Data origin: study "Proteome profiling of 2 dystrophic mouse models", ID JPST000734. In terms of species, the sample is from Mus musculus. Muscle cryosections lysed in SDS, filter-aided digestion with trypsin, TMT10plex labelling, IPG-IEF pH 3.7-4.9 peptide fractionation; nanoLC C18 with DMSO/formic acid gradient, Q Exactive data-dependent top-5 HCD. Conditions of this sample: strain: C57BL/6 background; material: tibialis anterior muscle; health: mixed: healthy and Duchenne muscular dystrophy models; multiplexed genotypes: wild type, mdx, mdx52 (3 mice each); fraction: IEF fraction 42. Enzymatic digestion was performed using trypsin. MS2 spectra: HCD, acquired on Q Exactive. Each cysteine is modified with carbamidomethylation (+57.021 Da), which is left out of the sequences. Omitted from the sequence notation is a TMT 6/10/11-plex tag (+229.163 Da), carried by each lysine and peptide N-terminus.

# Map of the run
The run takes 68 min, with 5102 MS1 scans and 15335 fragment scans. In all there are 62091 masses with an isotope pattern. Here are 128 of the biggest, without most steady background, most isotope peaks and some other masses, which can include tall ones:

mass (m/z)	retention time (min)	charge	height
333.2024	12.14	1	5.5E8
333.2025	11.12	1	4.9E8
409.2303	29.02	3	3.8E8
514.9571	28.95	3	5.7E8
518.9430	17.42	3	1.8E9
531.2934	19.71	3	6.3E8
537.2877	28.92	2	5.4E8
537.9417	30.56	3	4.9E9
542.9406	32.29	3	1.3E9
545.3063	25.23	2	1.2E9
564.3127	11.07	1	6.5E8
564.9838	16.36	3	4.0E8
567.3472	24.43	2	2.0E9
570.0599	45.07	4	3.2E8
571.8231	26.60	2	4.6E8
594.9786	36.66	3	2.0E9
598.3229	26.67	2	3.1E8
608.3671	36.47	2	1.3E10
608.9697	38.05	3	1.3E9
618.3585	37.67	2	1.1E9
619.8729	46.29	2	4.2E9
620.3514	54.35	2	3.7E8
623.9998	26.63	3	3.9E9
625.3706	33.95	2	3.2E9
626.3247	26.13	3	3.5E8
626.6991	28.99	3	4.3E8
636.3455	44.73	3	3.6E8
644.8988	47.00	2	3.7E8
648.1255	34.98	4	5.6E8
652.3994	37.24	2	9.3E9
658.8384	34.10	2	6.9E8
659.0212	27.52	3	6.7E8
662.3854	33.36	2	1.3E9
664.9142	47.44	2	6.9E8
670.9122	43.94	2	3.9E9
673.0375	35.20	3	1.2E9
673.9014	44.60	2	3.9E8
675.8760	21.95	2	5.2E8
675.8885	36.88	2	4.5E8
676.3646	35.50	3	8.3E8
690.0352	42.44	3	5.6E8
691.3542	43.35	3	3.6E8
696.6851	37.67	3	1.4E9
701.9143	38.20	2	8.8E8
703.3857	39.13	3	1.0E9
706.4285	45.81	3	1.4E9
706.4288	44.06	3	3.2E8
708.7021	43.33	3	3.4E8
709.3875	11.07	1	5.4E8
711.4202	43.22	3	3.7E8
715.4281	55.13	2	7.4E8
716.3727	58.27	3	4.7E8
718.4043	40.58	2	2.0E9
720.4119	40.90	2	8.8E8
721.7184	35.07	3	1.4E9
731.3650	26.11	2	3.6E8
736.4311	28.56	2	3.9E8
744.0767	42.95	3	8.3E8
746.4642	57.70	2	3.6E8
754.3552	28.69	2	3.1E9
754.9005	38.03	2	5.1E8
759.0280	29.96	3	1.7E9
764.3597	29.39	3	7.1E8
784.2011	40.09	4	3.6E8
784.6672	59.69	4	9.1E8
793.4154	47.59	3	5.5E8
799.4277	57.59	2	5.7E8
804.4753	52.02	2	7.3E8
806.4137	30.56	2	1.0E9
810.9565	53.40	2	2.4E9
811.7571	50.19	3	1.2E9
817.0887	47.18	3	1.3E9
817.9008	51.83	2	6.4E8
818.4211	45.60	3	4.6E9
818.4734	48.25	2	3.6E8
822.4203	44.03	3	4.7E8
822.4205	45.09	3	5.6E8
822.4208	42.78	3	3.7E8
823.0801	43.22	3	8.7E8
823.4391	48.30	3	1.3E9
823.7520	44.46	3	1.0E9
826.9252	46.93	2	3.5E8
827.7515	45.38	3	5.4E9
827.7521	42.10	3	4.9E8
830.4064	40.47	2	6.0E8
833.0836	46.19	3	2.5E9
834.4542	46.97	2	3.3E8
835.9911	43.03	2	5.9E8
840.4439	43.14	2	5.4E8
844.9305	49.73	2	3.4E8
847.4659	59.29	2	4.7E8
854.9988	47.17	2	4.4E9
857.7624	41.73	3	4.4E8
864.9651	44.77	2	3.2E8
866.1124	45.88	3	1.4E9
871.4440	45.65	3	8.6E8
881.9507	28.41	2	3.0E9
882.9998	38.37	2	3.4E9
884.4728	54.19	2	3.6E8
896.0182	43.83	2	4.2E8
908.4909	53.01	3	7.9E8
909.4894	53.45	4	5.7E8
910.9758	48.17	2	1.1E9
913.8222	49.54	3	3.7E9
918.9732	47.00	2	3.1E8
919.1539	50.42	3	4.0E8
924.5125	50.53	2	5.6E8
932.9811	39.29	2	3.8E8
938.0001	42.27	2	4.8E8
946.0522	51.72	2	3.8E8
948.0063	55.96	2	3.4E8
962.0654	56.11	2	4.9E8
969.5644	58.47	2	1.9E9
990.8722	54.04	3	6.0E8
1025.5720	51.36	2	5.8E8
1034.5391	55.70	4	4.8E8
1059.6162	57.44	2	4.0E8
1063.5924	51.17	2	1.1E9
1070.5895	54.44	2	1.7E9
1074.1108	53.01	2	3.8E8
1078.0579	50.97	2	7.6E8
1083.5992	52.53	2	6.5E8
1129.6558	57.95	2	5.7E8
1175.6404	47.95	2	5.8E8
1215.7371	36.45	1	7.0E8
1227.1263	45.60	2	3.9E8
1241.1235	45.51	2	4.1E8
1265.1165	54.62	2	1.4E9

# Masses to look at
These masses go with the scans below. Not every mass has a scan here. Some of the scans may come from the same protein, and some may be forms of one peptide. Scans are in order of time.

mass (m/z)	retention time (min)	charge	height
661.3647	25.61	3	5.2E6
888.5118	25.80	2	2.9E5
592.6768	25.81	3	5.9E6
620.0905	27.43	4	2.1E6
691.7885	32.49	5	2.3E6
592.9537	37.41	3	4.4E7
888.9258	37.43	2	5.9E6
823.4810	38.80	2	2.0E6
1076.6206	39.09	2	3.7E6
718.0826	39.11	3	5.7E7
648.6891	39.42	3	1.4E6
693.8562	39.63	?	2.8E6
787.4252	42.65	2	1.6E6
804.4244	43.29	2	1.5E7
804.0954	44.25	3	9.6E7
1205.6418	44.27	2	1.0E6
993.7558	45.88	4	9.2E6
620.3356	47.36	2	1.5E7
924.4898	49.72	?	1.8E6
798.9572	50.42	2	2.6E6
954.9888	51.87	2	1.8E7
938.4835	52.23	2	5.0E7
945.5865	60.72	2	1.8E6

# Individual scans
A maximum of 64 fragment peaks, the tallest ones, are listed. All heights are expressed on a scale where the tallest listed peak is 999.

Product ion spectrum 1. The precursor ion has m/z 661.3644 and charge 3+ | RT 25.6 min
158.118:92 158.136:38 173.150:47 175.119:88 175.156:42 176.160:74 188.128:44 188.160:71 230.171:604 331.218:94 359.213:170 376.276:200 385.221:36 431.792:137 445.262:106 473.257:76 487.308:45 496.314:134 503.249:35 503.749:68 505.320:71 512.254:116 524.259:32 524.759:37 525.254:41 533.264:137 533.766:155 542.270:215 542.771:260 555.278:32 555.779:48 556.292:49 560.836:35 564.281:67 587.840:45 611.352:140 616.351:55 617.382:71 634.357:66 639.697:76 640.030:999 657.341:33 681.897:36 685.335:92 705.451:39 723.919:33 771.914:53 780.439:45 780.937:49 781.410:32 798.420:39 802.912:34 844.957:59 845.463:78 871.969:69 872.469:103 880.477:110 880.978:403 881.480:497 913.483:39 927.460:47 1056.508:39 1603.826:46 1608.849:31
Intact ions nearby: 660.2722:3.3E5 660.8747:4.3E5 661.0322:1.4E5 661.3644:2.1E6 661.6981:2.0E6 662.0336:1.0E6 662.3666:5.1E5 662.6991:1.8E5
Potential peptides:
  ENM[+15.9949]ELEEKEK (confidence 0.99)
Source protein: SWI/SNF-related matrix-associated actin-dependent regulator of chromatin subfamily A member 5 (Smarca5, Q91ZW3)
Fragment ions:
640.030,prec-CH4SO(3+)
230.171,cleaved tag
376.276,y1
359.213,b1
431.792,y3(2+)
496.314,y4(2+)
445.262,a2
331.218,a1
685.335,b4-CH4SO
473.257,b2
617.382,y6(2+)
505.320,y2
556.292,b3-CH4SO
927.460,b6-CH4SO
487.308,y2-H2O
798.420,b5-CH4SO
1056.508,b7-CH4SO
681.897,y7(2+)
560.836,y5(2+)

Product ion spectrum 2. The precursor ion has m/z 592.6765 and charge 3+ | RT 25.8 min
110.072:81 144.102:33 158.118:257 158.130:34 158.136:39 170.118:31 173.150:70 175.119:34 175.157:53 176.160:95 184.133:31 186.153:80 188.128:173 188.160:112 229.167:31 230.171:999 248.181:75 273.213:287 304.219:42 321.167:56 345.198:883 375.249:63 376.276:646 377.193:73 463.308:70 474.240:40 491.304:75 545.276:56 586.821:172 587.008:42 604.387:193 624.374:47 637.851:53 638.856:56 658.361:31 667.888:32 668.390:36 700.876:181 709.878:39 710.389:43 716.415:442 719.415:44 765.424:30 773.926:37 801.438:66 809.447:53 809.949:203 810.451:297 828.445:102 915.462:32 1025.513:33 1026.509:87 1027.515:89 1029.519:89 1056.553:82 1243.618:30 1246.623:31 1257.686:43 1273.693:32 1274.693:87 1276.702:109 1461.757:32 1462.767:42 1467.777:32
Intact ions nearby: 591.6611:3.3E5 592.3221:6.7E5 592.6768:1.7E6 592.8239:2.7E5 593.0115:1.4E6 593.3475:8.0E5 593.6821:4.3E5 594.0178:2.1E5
Potential peptides:
  DPSGNKDLDK (confidence 0.99)
Source protein: Supervillin (Svil, Q8K4L3)
Fragment ions:
230.171,cleaved tag
345.198,b1
376.276,y1
716.415,y9(2+)
604.387,y3
700.876,b9(2+)
586.821,b7(2+)
828.445,internal-PSGNKD
491.304,y2
624.374,y7(2+)
719.415,y4
668.390,y8(2+) isotope
667.888,y8(2+)

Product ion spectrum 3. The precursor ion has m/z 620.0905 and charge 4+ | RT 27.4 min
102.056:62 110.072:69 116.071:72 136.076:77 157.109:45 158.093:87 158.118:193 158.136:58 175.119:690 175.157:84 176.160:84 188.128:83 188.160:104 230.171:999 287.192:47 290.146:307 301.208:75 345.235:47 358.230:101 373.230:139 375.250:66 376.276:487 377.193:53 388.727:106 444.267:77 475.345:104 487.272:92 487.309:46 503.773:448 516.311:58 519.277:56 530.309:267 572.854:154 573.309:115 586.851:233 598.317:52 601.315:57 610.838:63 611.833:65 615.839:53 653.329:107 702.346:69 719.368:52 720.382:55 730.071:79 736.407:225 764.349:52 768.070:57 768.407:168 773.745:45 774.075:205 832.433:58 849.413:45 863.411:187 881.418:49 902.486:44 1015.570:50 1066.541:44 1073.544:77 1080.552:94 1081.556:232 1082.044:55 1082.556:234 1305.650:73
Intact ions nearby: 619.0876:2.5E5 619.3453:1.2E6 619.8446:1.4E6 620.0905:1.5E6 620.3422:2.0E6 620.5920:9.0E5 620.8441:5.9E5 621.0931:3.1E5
Potential peptides:
  E[+14.0157]AEEKLPSDTEKEDR (confidence 0.90)
Source protein: Reticulon-4 (Rtn4, Q99P72)
Fragment ions:
230.171,cleaved tag
175.119,y1
503.773,y6(2+)
290.146,y2
530.309,b5(2+)
586.851,b6(2+)
736.407,b9(2+)
768.407,b14(3+)
373.230,b1
573.309,b3
653.329,y9(2+)
388.727,y4(2+)
158.093,y1-NH3
730.071,b13(3+)
444.267,b2
1305.650,y9
702.346,b4
102.056,E immonium
615.839,prec-NH3(4+)
345.235,a1
157.109,y1-H2O

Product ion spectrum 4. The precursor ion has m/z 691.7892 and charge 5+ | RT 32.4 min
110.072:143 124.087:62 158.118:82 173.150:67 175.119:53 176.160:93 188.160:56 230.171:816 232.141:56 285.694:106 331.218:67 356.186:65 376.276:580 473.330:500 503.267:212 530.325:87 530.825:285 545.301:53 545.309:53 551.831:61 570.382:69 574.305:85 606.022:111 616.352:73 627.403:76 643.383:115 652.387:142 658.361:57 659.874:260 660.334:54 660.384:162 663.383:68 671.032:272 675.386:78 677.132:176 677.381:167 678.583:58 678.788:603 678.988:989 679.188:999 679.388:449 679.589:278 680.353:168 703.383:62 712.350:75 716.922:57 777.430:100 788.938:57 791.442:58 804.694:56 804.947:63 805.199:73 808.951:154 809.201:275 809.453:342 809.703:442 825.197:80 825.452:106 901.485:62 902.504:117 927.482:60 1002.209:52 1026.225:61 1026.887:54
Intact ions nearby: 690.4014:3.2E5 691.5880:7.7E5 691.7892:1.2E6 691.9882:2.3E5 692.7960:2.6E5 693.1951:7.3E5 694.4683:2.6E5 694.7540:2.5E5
Potential peptides:
  TGDKLEEKPEATVEDKM[+15.9949]EDK selected as M+1 (confidence 0.50)
Source protein: RNA polymerase II-associated protein 1 (Rpap1, Q80TE0), if the peptide is right
Fragment ions:
679.188,prec-CH4SO(5+) 2nd isotope
678.988,prec-CH4SO(5+) isotope
230.171,cleaved tag
678.788,prec-CH4SO(5+)
376.276,y1
679.388,prec-CH4SO(5+) 3rd isotope
503.267,b3
777.430,b15(3+)
530.325,b8(3+)
616.352,b7(2+)
331.218,b1
703.383,y4-CH4SO
551.831,b6(2+)
1026.887,b19(3+)

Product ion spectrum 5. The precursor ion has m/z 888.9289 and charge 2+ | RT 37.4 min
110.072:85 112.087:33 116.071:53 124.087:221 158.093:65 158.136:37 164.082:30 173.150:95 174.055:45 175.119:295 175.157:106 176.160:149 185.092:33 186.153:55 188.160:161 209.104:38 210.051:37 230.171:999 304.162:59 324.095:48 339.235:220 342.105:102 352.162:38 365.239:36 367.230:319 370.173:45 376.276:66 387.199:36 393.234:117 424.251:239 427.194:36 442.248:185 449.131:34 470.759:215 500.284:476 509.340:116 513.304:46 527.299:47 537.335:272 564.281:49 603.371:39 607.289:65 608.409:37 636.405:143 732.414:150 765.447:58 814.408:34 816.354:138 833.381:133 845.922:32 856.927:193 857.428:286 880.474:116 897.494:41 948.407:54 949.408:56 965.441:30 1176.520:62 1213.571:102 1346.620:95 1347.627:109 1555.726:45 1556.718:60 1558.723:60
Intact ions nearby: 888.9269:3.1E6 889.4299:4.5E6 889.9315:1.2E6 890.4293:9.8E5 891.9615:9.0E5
Potential peptides:
  HGIVEDW[+31.9898]DLM[+15.9949]ER (confidence 0.90)
Source protein: Actin-related protein 3 (Actr3, Q99JY9) (or a close relative)
Fragment ions:
230.171,cleaved tag
500.284,y4-CH4SO
367.230,b1
175.119,y1
857.428,prec-CH4SO(2+) isotope
537.335,b3
424.251,b2
339.235,a1
856.927,prec-CH4SO(2+)
636.405,b4
833.381,y6-CH4SO
880.474,b6
509.340,a3
1347.627,y11-CH4SO isotope
1213.571,b8
1346.620,y11-CH4SO
110.072,H immonium
607.289,b8(2+)
158.093,y1-NH3
1176.520,y9-CH4SO
304.162,y2
765.447,b5
949.408,y7-CH4SO isotope
948.407,y7-CH4SO
564.281,y4
608.409,a4
387.199,y3-CH4SO
449.131,internal-DW[+31.9898]D
112.087,R-NH3 immonium

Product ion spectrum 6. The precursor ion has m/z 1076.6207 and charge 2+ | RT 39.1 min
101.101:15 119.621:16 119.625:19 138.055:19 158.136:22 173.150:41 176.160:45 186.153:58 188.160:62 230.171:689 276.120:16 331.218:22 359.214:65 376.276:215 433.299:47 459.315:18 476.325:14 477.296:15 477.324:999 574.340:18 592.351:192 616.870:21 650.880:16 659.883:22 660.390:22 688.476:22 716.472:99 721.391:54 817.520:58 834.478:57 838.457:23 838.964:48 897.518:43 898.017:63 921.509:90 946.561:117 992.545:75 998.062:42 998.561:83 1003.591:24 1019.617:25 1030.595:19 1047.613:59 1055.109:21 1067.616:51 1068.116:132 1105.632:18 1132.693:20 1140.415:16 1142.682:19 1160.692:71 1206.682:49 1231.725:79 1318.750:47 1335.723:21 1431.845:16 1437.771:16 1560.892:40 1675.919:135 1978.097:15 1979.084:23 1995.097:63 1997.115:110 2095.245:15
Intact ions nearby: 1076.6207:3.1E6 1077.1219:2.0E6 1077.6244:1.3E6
Potential peptides:
  EKTETLASLEDTK (confidence 0.99)
Source protein: CAP-Gly domain-containing linker protein 1 (Clip1, Q922J3)
Fragment ions:
477.324,y2
230.171,cleaved tag
376.276,y1
592.351,y3
1675.919,b11
1068.116,prec-NH3(2+)
946.561,b4
716.472,b2
921.509,y6
1231.725,b7
992.545,y7
1160.692,b6
359.214,b1
898.017,y12(2+) isotope
1047.613,b5
817.520,b3
834.478,y5
721.391,y4
1067.616,prec-H2O(2+)
1206.682,y9
897.518,y12(2+)
1560.892,b10
1019.617,a5
838.457,b11(2+)
331.218,a1
688.476,a2
660.390,b8(2+) isotope
659.883,b8(2+)
1335.723,y10
1132.693,a6
1142.682,b6-H2O
459.315,y2-H2O
574.340,y3-H2O
1105.632,y8
1431.845,b9
650.880,b8-H2O(2+)

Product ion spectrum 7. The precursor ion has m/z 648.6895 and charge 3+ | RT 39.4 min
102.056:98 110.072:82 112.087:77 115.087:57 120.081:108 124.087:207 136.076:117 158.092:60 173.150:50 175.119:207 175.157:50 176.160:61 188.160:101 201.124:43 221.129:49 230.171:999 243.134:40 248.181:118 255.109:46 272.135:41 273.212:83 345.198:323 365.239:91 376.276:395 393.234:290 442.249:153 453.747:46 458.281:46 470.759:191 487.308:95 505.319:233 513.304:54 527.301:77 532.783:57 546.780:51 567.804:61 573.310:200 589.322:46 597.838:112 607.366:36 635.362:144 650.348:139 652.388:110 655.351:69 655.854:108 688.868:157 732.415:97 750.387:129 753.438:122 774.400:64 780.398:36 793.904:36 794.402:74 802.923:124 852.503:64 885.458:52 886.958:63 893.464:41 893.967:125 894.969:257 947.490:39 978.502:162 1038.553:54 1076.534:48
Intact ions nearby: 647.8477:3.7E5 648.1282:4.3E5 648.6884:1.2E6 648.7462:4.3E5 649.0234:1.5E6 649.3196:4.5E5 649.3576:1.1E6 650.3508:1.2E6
Potential peptides:
  YLEDRGEVTFEK (confidence 0.99)
Source protein: Beta-adrenergic receptor kinase 1 (Grk2, Q99MK8)
Fragment ions:
230.171,cleaved tag
376.276,y1
393.234,b1
505.319,y2
635.362,b3
750.387,b4
753.438,y4
136.076,Y immonium
597.838,y8(2+)
652.388,y3
120.081,F immonium
655.854,y9(2+) isotope
102.056,E immonium
487.308,y2-H2O
365.239,a1
112.087,R-NH3 immonium
655.351,y9(2+)
852.503,y5
546.780,b7(2+)
453.747,b5(2+)
589.322,y8-NH3(2+)
607.366,a3

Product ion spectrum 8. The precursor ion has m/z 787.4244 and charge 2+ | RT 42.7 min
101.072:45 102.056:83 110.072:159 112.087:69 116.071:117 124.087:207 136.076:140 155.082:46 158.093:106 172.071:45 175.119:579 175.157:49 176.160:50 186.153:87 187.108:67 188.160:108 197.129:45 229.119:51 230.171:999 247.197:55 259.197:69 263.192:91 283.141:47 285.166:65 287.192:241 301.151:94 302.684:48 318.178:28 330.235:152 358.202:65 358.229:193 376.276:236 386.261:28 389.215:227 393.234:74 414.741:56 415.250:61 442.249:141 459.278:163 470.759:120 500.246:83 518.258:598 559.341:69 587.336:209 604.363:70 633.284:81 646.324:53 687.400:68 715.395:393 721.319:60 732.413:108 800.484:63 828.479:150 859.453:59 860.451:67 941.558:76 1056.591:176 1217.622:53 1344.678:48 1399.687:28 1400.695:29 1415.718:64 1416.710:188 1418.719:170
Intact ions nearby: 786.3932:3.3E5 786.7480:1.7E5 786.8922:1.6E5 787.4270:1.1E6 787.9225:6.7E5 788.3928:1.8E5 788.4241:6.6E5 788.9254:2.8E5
Potential peptides:
  GATQQILDEAE[+14.0157]R (confidence 0.90)
Source protein: T-complex protein 1 subunit beta (Cct2, P80314)
Fragment ions:
230.171,cleaved tag
518.258,y4
175.119,y1
715.395,b5
287.192,b1
389.215,y3
587.336,b4
358.229,b2
1056.591,b8
459.278,b3
330.235,a2
828.479,b6
158.093,y1-NH3
301.151,y2-NH3
500.246,y4-H2O
102.056,E immonium
633.284,y5
941.558,b7
259.197,a1
112.087,R-NH3 immonium
559.341,a4
687.400,a5
800.484,a6
859.453,y7
229.119,internal-LD
101.072,Q immonium
318.178,y2

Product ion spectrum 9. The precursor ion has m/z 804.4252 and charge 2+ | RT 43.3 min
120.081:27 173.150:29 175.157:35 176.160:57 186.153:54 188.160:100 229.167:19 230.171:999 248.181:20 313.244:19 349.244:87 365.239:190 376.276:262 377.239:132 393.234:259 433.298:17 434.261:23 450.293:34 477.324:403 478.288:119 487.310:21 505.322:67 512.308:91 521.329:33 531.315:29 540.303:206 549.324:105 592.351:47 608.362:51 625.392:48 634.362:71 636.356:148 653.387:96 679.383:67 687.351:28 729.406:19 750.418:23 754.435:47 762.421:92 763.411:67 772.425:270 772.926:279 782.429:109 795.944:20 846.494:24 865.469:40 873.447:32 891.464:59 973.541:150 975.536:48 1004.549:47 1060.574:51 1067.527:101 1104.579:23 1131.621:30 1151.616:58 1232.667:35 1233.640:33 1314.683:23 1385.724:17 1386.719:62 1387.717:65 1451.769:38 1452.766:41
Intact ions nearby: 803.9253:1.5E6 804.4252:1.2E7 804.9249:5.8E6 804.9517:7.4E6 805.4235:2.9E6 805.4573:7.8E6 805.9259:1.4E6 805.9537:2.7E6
Potential peptides:
  YFLEM[+15.9949]SDTK (confidence 0.99)
Source protein: Protein kinase C theta type (Prkcq, Q02111)
Fragment ions:
230.171,cleaved tag
477.324,y2
772.926,prec-CH4SO(2+) isotope
772.425,prec-CH4SO(2+)
376.276,y1
393.234,b1
540.303,b2
365.239,a1
782.429,b4
1067.527,b7-CH4SO
653.387,b3
762.421,y5-CH4SO
512.308,a2
679.383,y4
891.464,y6-CH4SO
1151.616,y8-CH4SO
625.392,a3
1004.549,y7-CH4SO
592.351,y3
754.435,a4
865.469,b5-CH4SO
120.081,F immonium
Probably co-isolated: FTASPLEEEK, 2+, precursor 804.95. Ions: b2 478.288, y2 505.322, b3 549.324, y3 634.362, b4 636.356, b6 846.494, y6 973.541, b7 975.536, y7 1060.574, b8 1104.579

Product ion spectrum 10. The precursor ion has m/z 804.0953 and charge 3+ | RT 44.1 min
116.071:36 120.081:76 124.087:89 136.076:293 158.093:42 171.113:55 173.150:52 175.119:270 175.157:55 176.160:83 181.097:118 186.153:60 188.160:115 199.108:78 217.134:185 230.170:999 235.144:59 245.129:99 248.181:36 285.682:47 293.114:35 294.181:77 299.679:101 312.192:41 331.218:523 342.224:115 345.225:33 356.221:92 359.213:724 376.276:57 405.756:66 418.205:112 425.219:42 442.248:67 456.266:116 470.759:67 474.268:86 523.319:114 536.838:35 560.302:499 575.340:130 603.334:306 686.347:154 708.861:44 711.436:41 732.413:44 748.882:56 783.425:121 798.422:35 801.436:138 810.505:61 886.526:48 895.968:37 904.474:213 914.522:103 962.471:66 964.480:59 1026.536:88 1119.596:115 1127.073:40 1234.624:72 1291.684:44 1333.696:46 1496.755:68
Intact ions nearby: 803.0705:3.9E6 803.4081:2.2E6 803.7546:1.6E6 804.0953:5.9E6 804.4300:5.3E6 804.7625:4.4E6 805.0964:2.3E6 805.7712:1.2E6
Potential peptides:
  EPFPTIYVDSQKENER (confidence 0.99)
Source protein: Asparagine--tRNA ligase, cytoplasmic (Nars1, Q8BP47)
Fragment ions:
230.170,cleaved tag
359.213,b1
331.218,a1
560.302,y7(2+)
603.334,b3
136.076,Y immonium
175.119,y1
904.474,y13(2+)
217.134,internal-PF-CO
801.436,b5
575.340,a3
783.425,b5-H2O
181.097,internal-PT-H2O
456.266,b2
1119.596,y7
418.205,y3
914.522,b6
245.129,internal-PF
1026.536,y15(2+)
199.108,internal-PT
294.181,internal-PTI-H2O
120.081,F immonium
1234.624,y8
1496.755,y10
748.882,y10(2+)
171.113,internal-PT-CO
886.526,a6
1333.696,y9
1291.684,b9
158.093,y1-NH3
312.192,internal-PTI
895.968,y13-NH3(2+)
798.422,prec-NH3(3+)

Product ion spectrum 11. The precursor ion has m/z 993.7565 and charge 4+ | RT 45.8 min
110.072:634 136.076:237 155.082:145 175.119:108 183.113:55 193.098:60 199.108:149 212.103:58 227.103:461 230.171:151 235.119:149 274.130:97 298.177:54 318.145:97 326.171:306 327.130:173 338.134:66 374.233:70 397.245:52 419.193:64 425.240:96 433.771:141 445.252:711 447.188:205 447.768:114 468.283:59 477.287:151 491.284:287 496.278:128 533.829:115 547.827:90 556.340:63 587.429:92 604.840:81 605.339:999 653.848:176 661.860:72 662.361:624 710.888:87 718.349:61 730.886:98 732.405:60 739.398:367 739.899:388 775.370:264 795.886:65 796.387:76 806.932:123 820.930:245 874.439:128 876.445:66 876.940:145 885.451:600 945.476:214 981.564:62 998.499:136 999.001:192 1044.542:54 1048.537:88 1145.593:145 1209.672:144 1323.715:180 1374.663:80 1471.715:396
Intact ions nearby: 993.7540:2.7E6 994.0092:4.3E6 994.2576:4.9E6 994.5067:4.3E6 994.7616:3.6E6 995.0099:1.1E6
Potential peptides:
  KCFSIDNPGYEPEVVAVHPGGDTVAVGGTDGNVR (confidence 0.99)
Source protein: WD repeat-containing protein 1 (Wdr1, O88342)
Fragment ions:
605.339,b6(2+)
445.252,y4
110.072,H immonium
662.361,b7(2+)
885.451,b11(2+)
227.103,internal-EP
1471.715,y16
739.899,b9(2+) isotope
739.398,b9(2+)
326.171,internal-PEV
491.284,b4(2+)
775.370,y8
820.930,b10(2+)
136.076,Y immonium
945.476,y10
447.188,internal-PGYE
999.001,b13(2+) isotope
1323.715,b7
653.848,b7-NH3(2+)
327.130,internal-DNP
230.171,cleaved tag
199.108,internal-EP-CO
235.119,internal-HP
876.940,b11-NH3(2+)
1145.593,y12
155.082,internal-PG
1209.672,b6
998.499,b13(2+)
496.278,internal-PEVVA
874.439,y9
447.768,b3(2+)
175.119,y1
730.886,b9-NH3(2+)
318.145,internal-PGY
425.240,internal-PEVV
587.429,b1
547.827,b5(2+)
710.888,b8(2+)
1374.663,y15
796.387,y17-H2O(2+) isotope
374.233,b2(2+)
876.445,b11-H2O(2+)
795.886,y17-H2O(2+)
981.564,b4
718.349,y7
212.103,internal-NP
1044.542,y11

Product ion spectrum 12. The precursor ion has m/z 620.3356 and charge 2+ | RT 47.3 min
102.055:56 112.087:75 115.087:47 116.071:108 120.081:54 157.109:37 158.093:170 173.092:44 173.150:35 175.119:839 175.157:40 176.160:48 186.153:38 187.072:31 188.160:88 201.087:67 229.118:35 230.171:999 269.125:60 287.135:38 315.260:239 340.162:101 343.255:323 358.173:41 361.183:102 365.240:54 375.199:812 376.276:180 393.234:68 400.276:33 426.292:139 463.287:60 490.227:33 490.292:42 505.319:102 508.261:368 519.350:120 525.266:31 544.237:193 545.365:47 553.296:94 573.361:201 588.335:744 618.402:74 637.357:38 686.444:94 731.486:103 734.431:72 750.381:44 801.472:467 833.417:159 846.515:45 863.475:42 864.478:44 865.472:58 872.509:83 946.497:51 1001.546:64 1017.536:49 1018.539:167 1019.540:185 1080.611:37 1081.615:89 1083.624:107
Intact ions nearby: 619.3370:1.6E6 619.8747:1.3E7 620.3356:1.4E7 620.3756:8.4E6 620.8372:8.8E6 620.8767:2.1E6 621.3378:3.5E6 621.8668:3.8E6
Potential peptides:
  LM[+15.9949]FLDAER (confidence 0.99)
Source protein: Isoform 2 of Mechanosensitive cation channel TMEM63B (Tmem63b, Q3TWI9-2) (or a close relative)
Fragment ions:
230.171,cleaved tag
175.119,y1
375.199,y3
588.335,prec-CH4SO(2+)
801.472,b5-CH4SO
343.255,b1
315.260,a1
573.361,b3-CH4SO
158.093,y1-NH3
833.417,y7-CH4SO
426.292,b2-CH4SO
686.444,b4-CH4SO
872.509,b6-CH4SO
112.087,R-NH3 immonium
1001.546,b7-CH4SO
865.472,b5
102.055,E immonium
120.081,F immonium
750.381,y6
490.292,b2
358.173,y3-NH3
287.135,y2-NH3
637.357,b3
157.109,y1-H2O
490.227,y4

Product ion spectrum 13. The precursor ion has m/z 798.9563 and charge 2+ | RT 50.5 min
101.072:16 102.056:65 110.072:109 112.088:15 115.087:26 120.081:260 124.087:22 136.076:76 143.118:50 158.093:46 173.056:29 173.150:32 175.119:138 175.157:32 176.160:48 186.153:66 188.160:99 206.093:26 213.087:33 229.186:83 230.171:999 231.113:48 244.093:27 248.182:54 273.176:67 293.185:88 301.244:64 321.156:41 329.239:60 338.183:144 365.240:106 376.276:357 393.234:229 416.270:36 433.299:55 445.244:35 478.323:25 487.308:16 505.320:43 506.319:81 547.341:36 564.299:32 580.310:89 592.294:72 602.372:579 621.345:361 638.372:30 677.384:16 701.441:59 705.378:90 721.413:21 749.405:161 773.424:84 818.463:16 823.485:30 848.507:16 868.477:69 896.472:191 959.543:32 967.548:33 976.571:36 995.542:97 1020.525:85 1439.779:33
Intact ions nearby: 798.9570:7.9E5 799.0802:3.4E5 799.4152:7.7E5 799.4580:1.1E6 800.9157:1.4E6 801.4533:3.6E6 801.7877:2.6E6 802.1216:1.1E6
Potential peptides:
  YLDQFVPEK (confidence 0.99)
Source protein: Poly(ADP-ribose) glycohydrolase (Parg, O88622)
Fragment ions:
230.171,cleaved tag
602.372,y3
621.345,b3
376.276,y1
120.081,F immonium
393.234,b1
896.472,b5
749.405,b4
365.240,a1
995.542,b6
506.319,b2
136.076,Y immonium
868.477,a5
102.056,E immonium
701.441,y4
505.320,y2
976.571,y6
967.548,a6
959.543,y6-NH3
244.093,internal-DQ
478.323,a2
721.413,a4
487.308,y2-H2O
848.507,y5
101.072,Q immonium

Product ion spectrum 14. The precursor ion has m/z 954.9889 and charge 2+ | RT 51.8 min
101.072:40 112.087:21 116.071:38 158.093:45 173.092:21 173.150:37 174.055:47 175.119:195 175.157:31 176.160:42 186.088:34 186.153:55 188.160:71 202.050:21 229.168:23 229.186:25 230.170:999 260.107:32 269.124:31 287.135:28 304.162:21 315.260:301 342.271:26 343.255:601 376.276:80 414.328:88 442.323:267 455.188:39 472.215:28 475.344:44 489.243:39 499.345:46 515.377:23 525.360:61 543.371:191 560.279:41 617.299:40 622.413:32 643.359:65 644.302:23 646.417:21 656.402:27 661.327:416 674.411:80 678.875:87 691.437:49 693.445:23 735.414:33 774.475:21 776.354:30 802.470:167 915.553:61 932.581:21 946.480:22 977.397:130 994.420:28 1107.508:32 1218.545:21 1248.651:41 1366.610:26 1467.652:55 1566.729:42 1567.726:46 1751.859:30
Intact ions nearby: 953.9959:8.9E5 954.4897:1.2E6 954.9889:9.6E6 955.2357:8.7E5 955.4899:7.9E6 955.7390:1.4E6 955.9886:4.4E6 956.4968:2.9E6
Potential peptides:
  LVTMQIW[+31.9898]DTAGQER (confidence 0.90)
Source protein: Ras-related protein Rab-7a (Rab7a, P51150)
Fragment ions:
230.170,cleaved tag
343.255,b1
661.327,y6
315.260,a1
442.323,b2
175.119,y1
543.371,b3
802.470,b5
977.397,y8-NH3
414.328,a2
674.411,b4
525.360,b3-H2O
915.553,b6
1467.652,y12
1567.726,y13 isotope
158.093,y1-NH3
1566.729,y13
560.279,y5
1248.651,b8
101.072,Q immonium
489.243,y4
186.088,internal-GQ
260.107,internal-MQ
1107.508,y9
776.354,y7
287.135,y2-NH3
994.420,y8
472.215,y4-NH3
656.402,b4-H2O
1366.610,y11
515.377,a3
644.302,y6-NH3
946.480,prec-NH3(2+)
646.417,a4
774.475,a5
173.092,internal-TA
112.087,R-NH3 immonium
304.162,y2
1218.545,y10-NH3

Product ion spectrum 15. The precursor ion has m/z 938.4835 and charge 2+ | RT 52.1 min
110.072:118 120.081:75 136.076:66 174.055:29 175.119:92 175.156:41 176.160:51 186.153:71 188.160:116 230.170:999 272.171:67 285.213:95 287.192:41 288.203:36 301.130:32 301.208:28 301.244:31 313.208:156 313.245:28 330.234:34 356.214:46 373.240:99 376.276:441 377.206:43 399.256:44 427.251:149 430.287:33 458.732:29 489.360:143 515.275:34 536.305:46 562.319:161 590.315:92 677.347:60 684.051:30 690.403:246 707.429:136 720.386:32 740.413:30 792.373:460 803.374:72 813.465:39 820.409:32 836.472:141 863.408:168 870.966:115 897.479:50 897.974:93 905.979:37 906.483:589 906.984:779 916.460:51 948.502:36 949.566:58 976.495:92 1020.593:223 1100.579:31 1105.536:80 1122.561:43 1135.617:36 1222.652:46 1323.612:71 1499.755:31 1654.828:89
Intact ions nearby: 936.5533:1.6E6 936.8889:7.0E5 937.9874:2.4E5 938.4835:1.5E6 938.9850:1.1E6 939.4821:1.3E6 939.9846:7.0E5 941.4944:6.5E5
Potential peptides:
  M[+15.9949]NYSDAIEW[+31.9898]LK (confidence 0.90)
Source protein: Asparagine--tRNA ligase, cytoplasmic (Nars1, Q8BP47)
Fragment ions:
230.170,cleaved tag
906.984,prec-CH4SO(2+) isotope
906.483,prec-CH4SO(2+)
792.373,b5-CH4SO
376.276,y1
690.403,y3-NH3
1020.593,y6
863.408,b6-CH4SO
427.251,b2-CH4SO
489.360,y2
836.472,y4
707.429,y3
976.495,b7-CH4SO
590.315,b3-CH4SO
1105.536,b8-CH4SO
1323.612,b9-CH4SO
136.076,Y immonium
677.347,b4-CH4SO
1222.652,y8
377.206,b1
1135.617,y7
1499.755,y10

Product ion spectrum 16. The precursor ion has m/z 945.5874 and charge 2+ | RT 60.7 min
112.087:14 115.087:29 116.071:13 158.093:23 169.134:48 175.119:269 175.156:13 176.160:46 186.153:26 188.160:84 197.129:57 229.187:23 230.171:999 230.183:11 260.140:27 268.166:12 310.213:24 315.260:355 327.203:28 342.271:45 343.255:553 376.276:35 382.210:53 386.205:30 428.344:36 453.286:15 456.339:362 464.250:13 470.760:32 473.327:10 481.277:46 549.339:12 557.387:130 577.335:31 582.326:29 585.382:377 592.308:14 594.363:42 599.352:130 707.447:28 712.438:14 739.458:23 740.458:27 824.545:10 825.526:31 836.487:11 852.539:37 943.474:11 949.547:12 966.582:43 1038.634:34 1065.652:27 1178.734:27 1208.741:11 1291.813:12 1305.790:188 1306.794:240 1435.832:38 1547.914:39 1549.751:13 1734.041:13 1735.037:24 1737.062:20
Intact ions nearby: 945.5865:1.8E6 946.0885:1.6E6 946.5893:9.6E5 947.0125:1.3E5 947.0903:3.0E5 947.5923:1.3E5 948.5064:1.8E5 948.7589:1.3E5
Potential peptides:
  ILEPGLNVLIPVLDR (confidence 0.99)
Source protein: Stomatin-like protein 2, mitochondrial (Stoml2, Q99JB2)
Fragment ions:
230.171,cleaved tag
343.255,b1
585.382,b3
456.339,b2
315.260,a1
175.119,y1
1306.794,y12 isotope
1305.790,y12
557.387,a3
599.352,y5
197.129,internal-PV
382.210,internal-PGLN
169.134,internal-PV-CO
481.277,internal-PGLNV
966.582,b7
594.363,internal-PGLNVL
1547.914,y14
852.539,b6
428.344,a2
1038.634,y9
825.526,y7
386.205,y3-NH3
582.326,y5-NH3
327.203,internal-LNV
1178.734,b9
1065.652,b8
310.213,internal-IPV
739.458,b5
158.093,y1-NH3
112.087,R-NH3 immonium
712.438,y6
268.166,internal-PGL
1291.813,b10
949.547,b7-NH3
1208.741,y11
824.545,a6

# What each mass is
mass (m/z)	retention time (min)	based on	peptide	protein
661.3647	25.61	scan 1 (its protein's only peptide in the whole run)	ENM[+15.9949]ELEEKEK	Smarca5 (rests on one peptide)
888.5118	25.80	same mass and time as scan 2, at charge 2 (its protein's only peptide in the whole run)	DPSGNKDLDK	Svil (rests on one peptide)
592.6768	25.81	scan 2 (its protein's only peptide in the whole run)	DPSGNKDLDK	Svil (rests on one peptide)
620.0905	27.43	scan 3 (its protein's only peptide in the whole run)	E[+14.0157]AEEKLPSDTEKEDR	Rtn4 (rests on one peptide)
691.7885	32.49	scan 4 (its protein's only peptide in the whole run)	TGDKLEEKPEATVEDKM[+15.9949]EDK selected as M+1 (only a guess)	Rpap1, if the peptide is right (rests on one peptide)
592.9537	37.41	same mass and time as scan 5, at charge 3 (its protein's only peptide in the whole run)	HGIVEDW[+31.9898]DLM[+15.9949]ER	Actr3 (or a close relative) (rests on one peptide)
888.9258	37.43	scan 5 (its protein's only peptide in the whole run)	HGIVEDW[+31.9898]DLM[+15.9949]ER	Actr3 (or a close relative) (rests on one peptide)
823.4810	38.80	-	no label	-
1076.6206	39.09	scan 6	EKTETLASLEDTK	Clip1
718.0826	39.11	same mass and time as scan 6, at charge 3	EKTETLASLEDTK	Clip1
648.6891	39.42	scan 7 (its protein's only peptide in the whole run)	YLEDRGEVTFEK	Grk2 (rests on one peptide)
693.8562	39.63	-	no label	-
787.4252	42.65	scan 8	GATQQILDEAE[+14.0157]R	Cct2
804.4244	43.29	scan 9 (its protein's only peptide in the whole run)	YFLEM[+15.9949]SDTK	Prkcq (rests on one peptide)
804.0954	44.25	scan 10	EPFPTIYVDSQKENER	Nars1
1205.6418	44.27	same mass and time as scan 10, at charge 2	EPFPTIYVDSQKENER	Nars1
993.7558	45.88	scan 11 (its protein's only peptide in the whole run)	KCFSIDNPGYEPEVVAVHPGGDTVAVGGTDGNVR	Wdr1 (rests on one peptide)
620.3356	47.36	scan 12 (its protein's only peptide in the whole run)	LM[+15.9949]FLDAER	Tmem63b (or a close relative) (rests on one peptide)
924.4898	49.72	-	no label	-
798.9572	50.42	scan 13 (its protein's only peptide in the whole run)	YLDQFVPEK	Parg (rests on one peptide)
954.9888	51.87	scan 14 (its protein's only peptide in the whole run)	LVTMQIW[+31.9898]DTAGQER	Rab7a (rests on one peptide)
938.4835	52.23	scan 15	M[+15.9949]NYSDAIEW[+31.9898]LK	Nars1
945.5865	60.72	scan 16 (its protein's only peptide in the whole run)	ILEPGLNVLIPVLDR	Stoml2 (rests on one peptide)

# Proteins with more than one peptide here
- Scans 10 and 15: 2 peptides of Asparagine--tRNA ligase, cytoplasmic (Nars1, Q8BP47). These scans cover residues 50-65 and 402-412 of its 559 residues.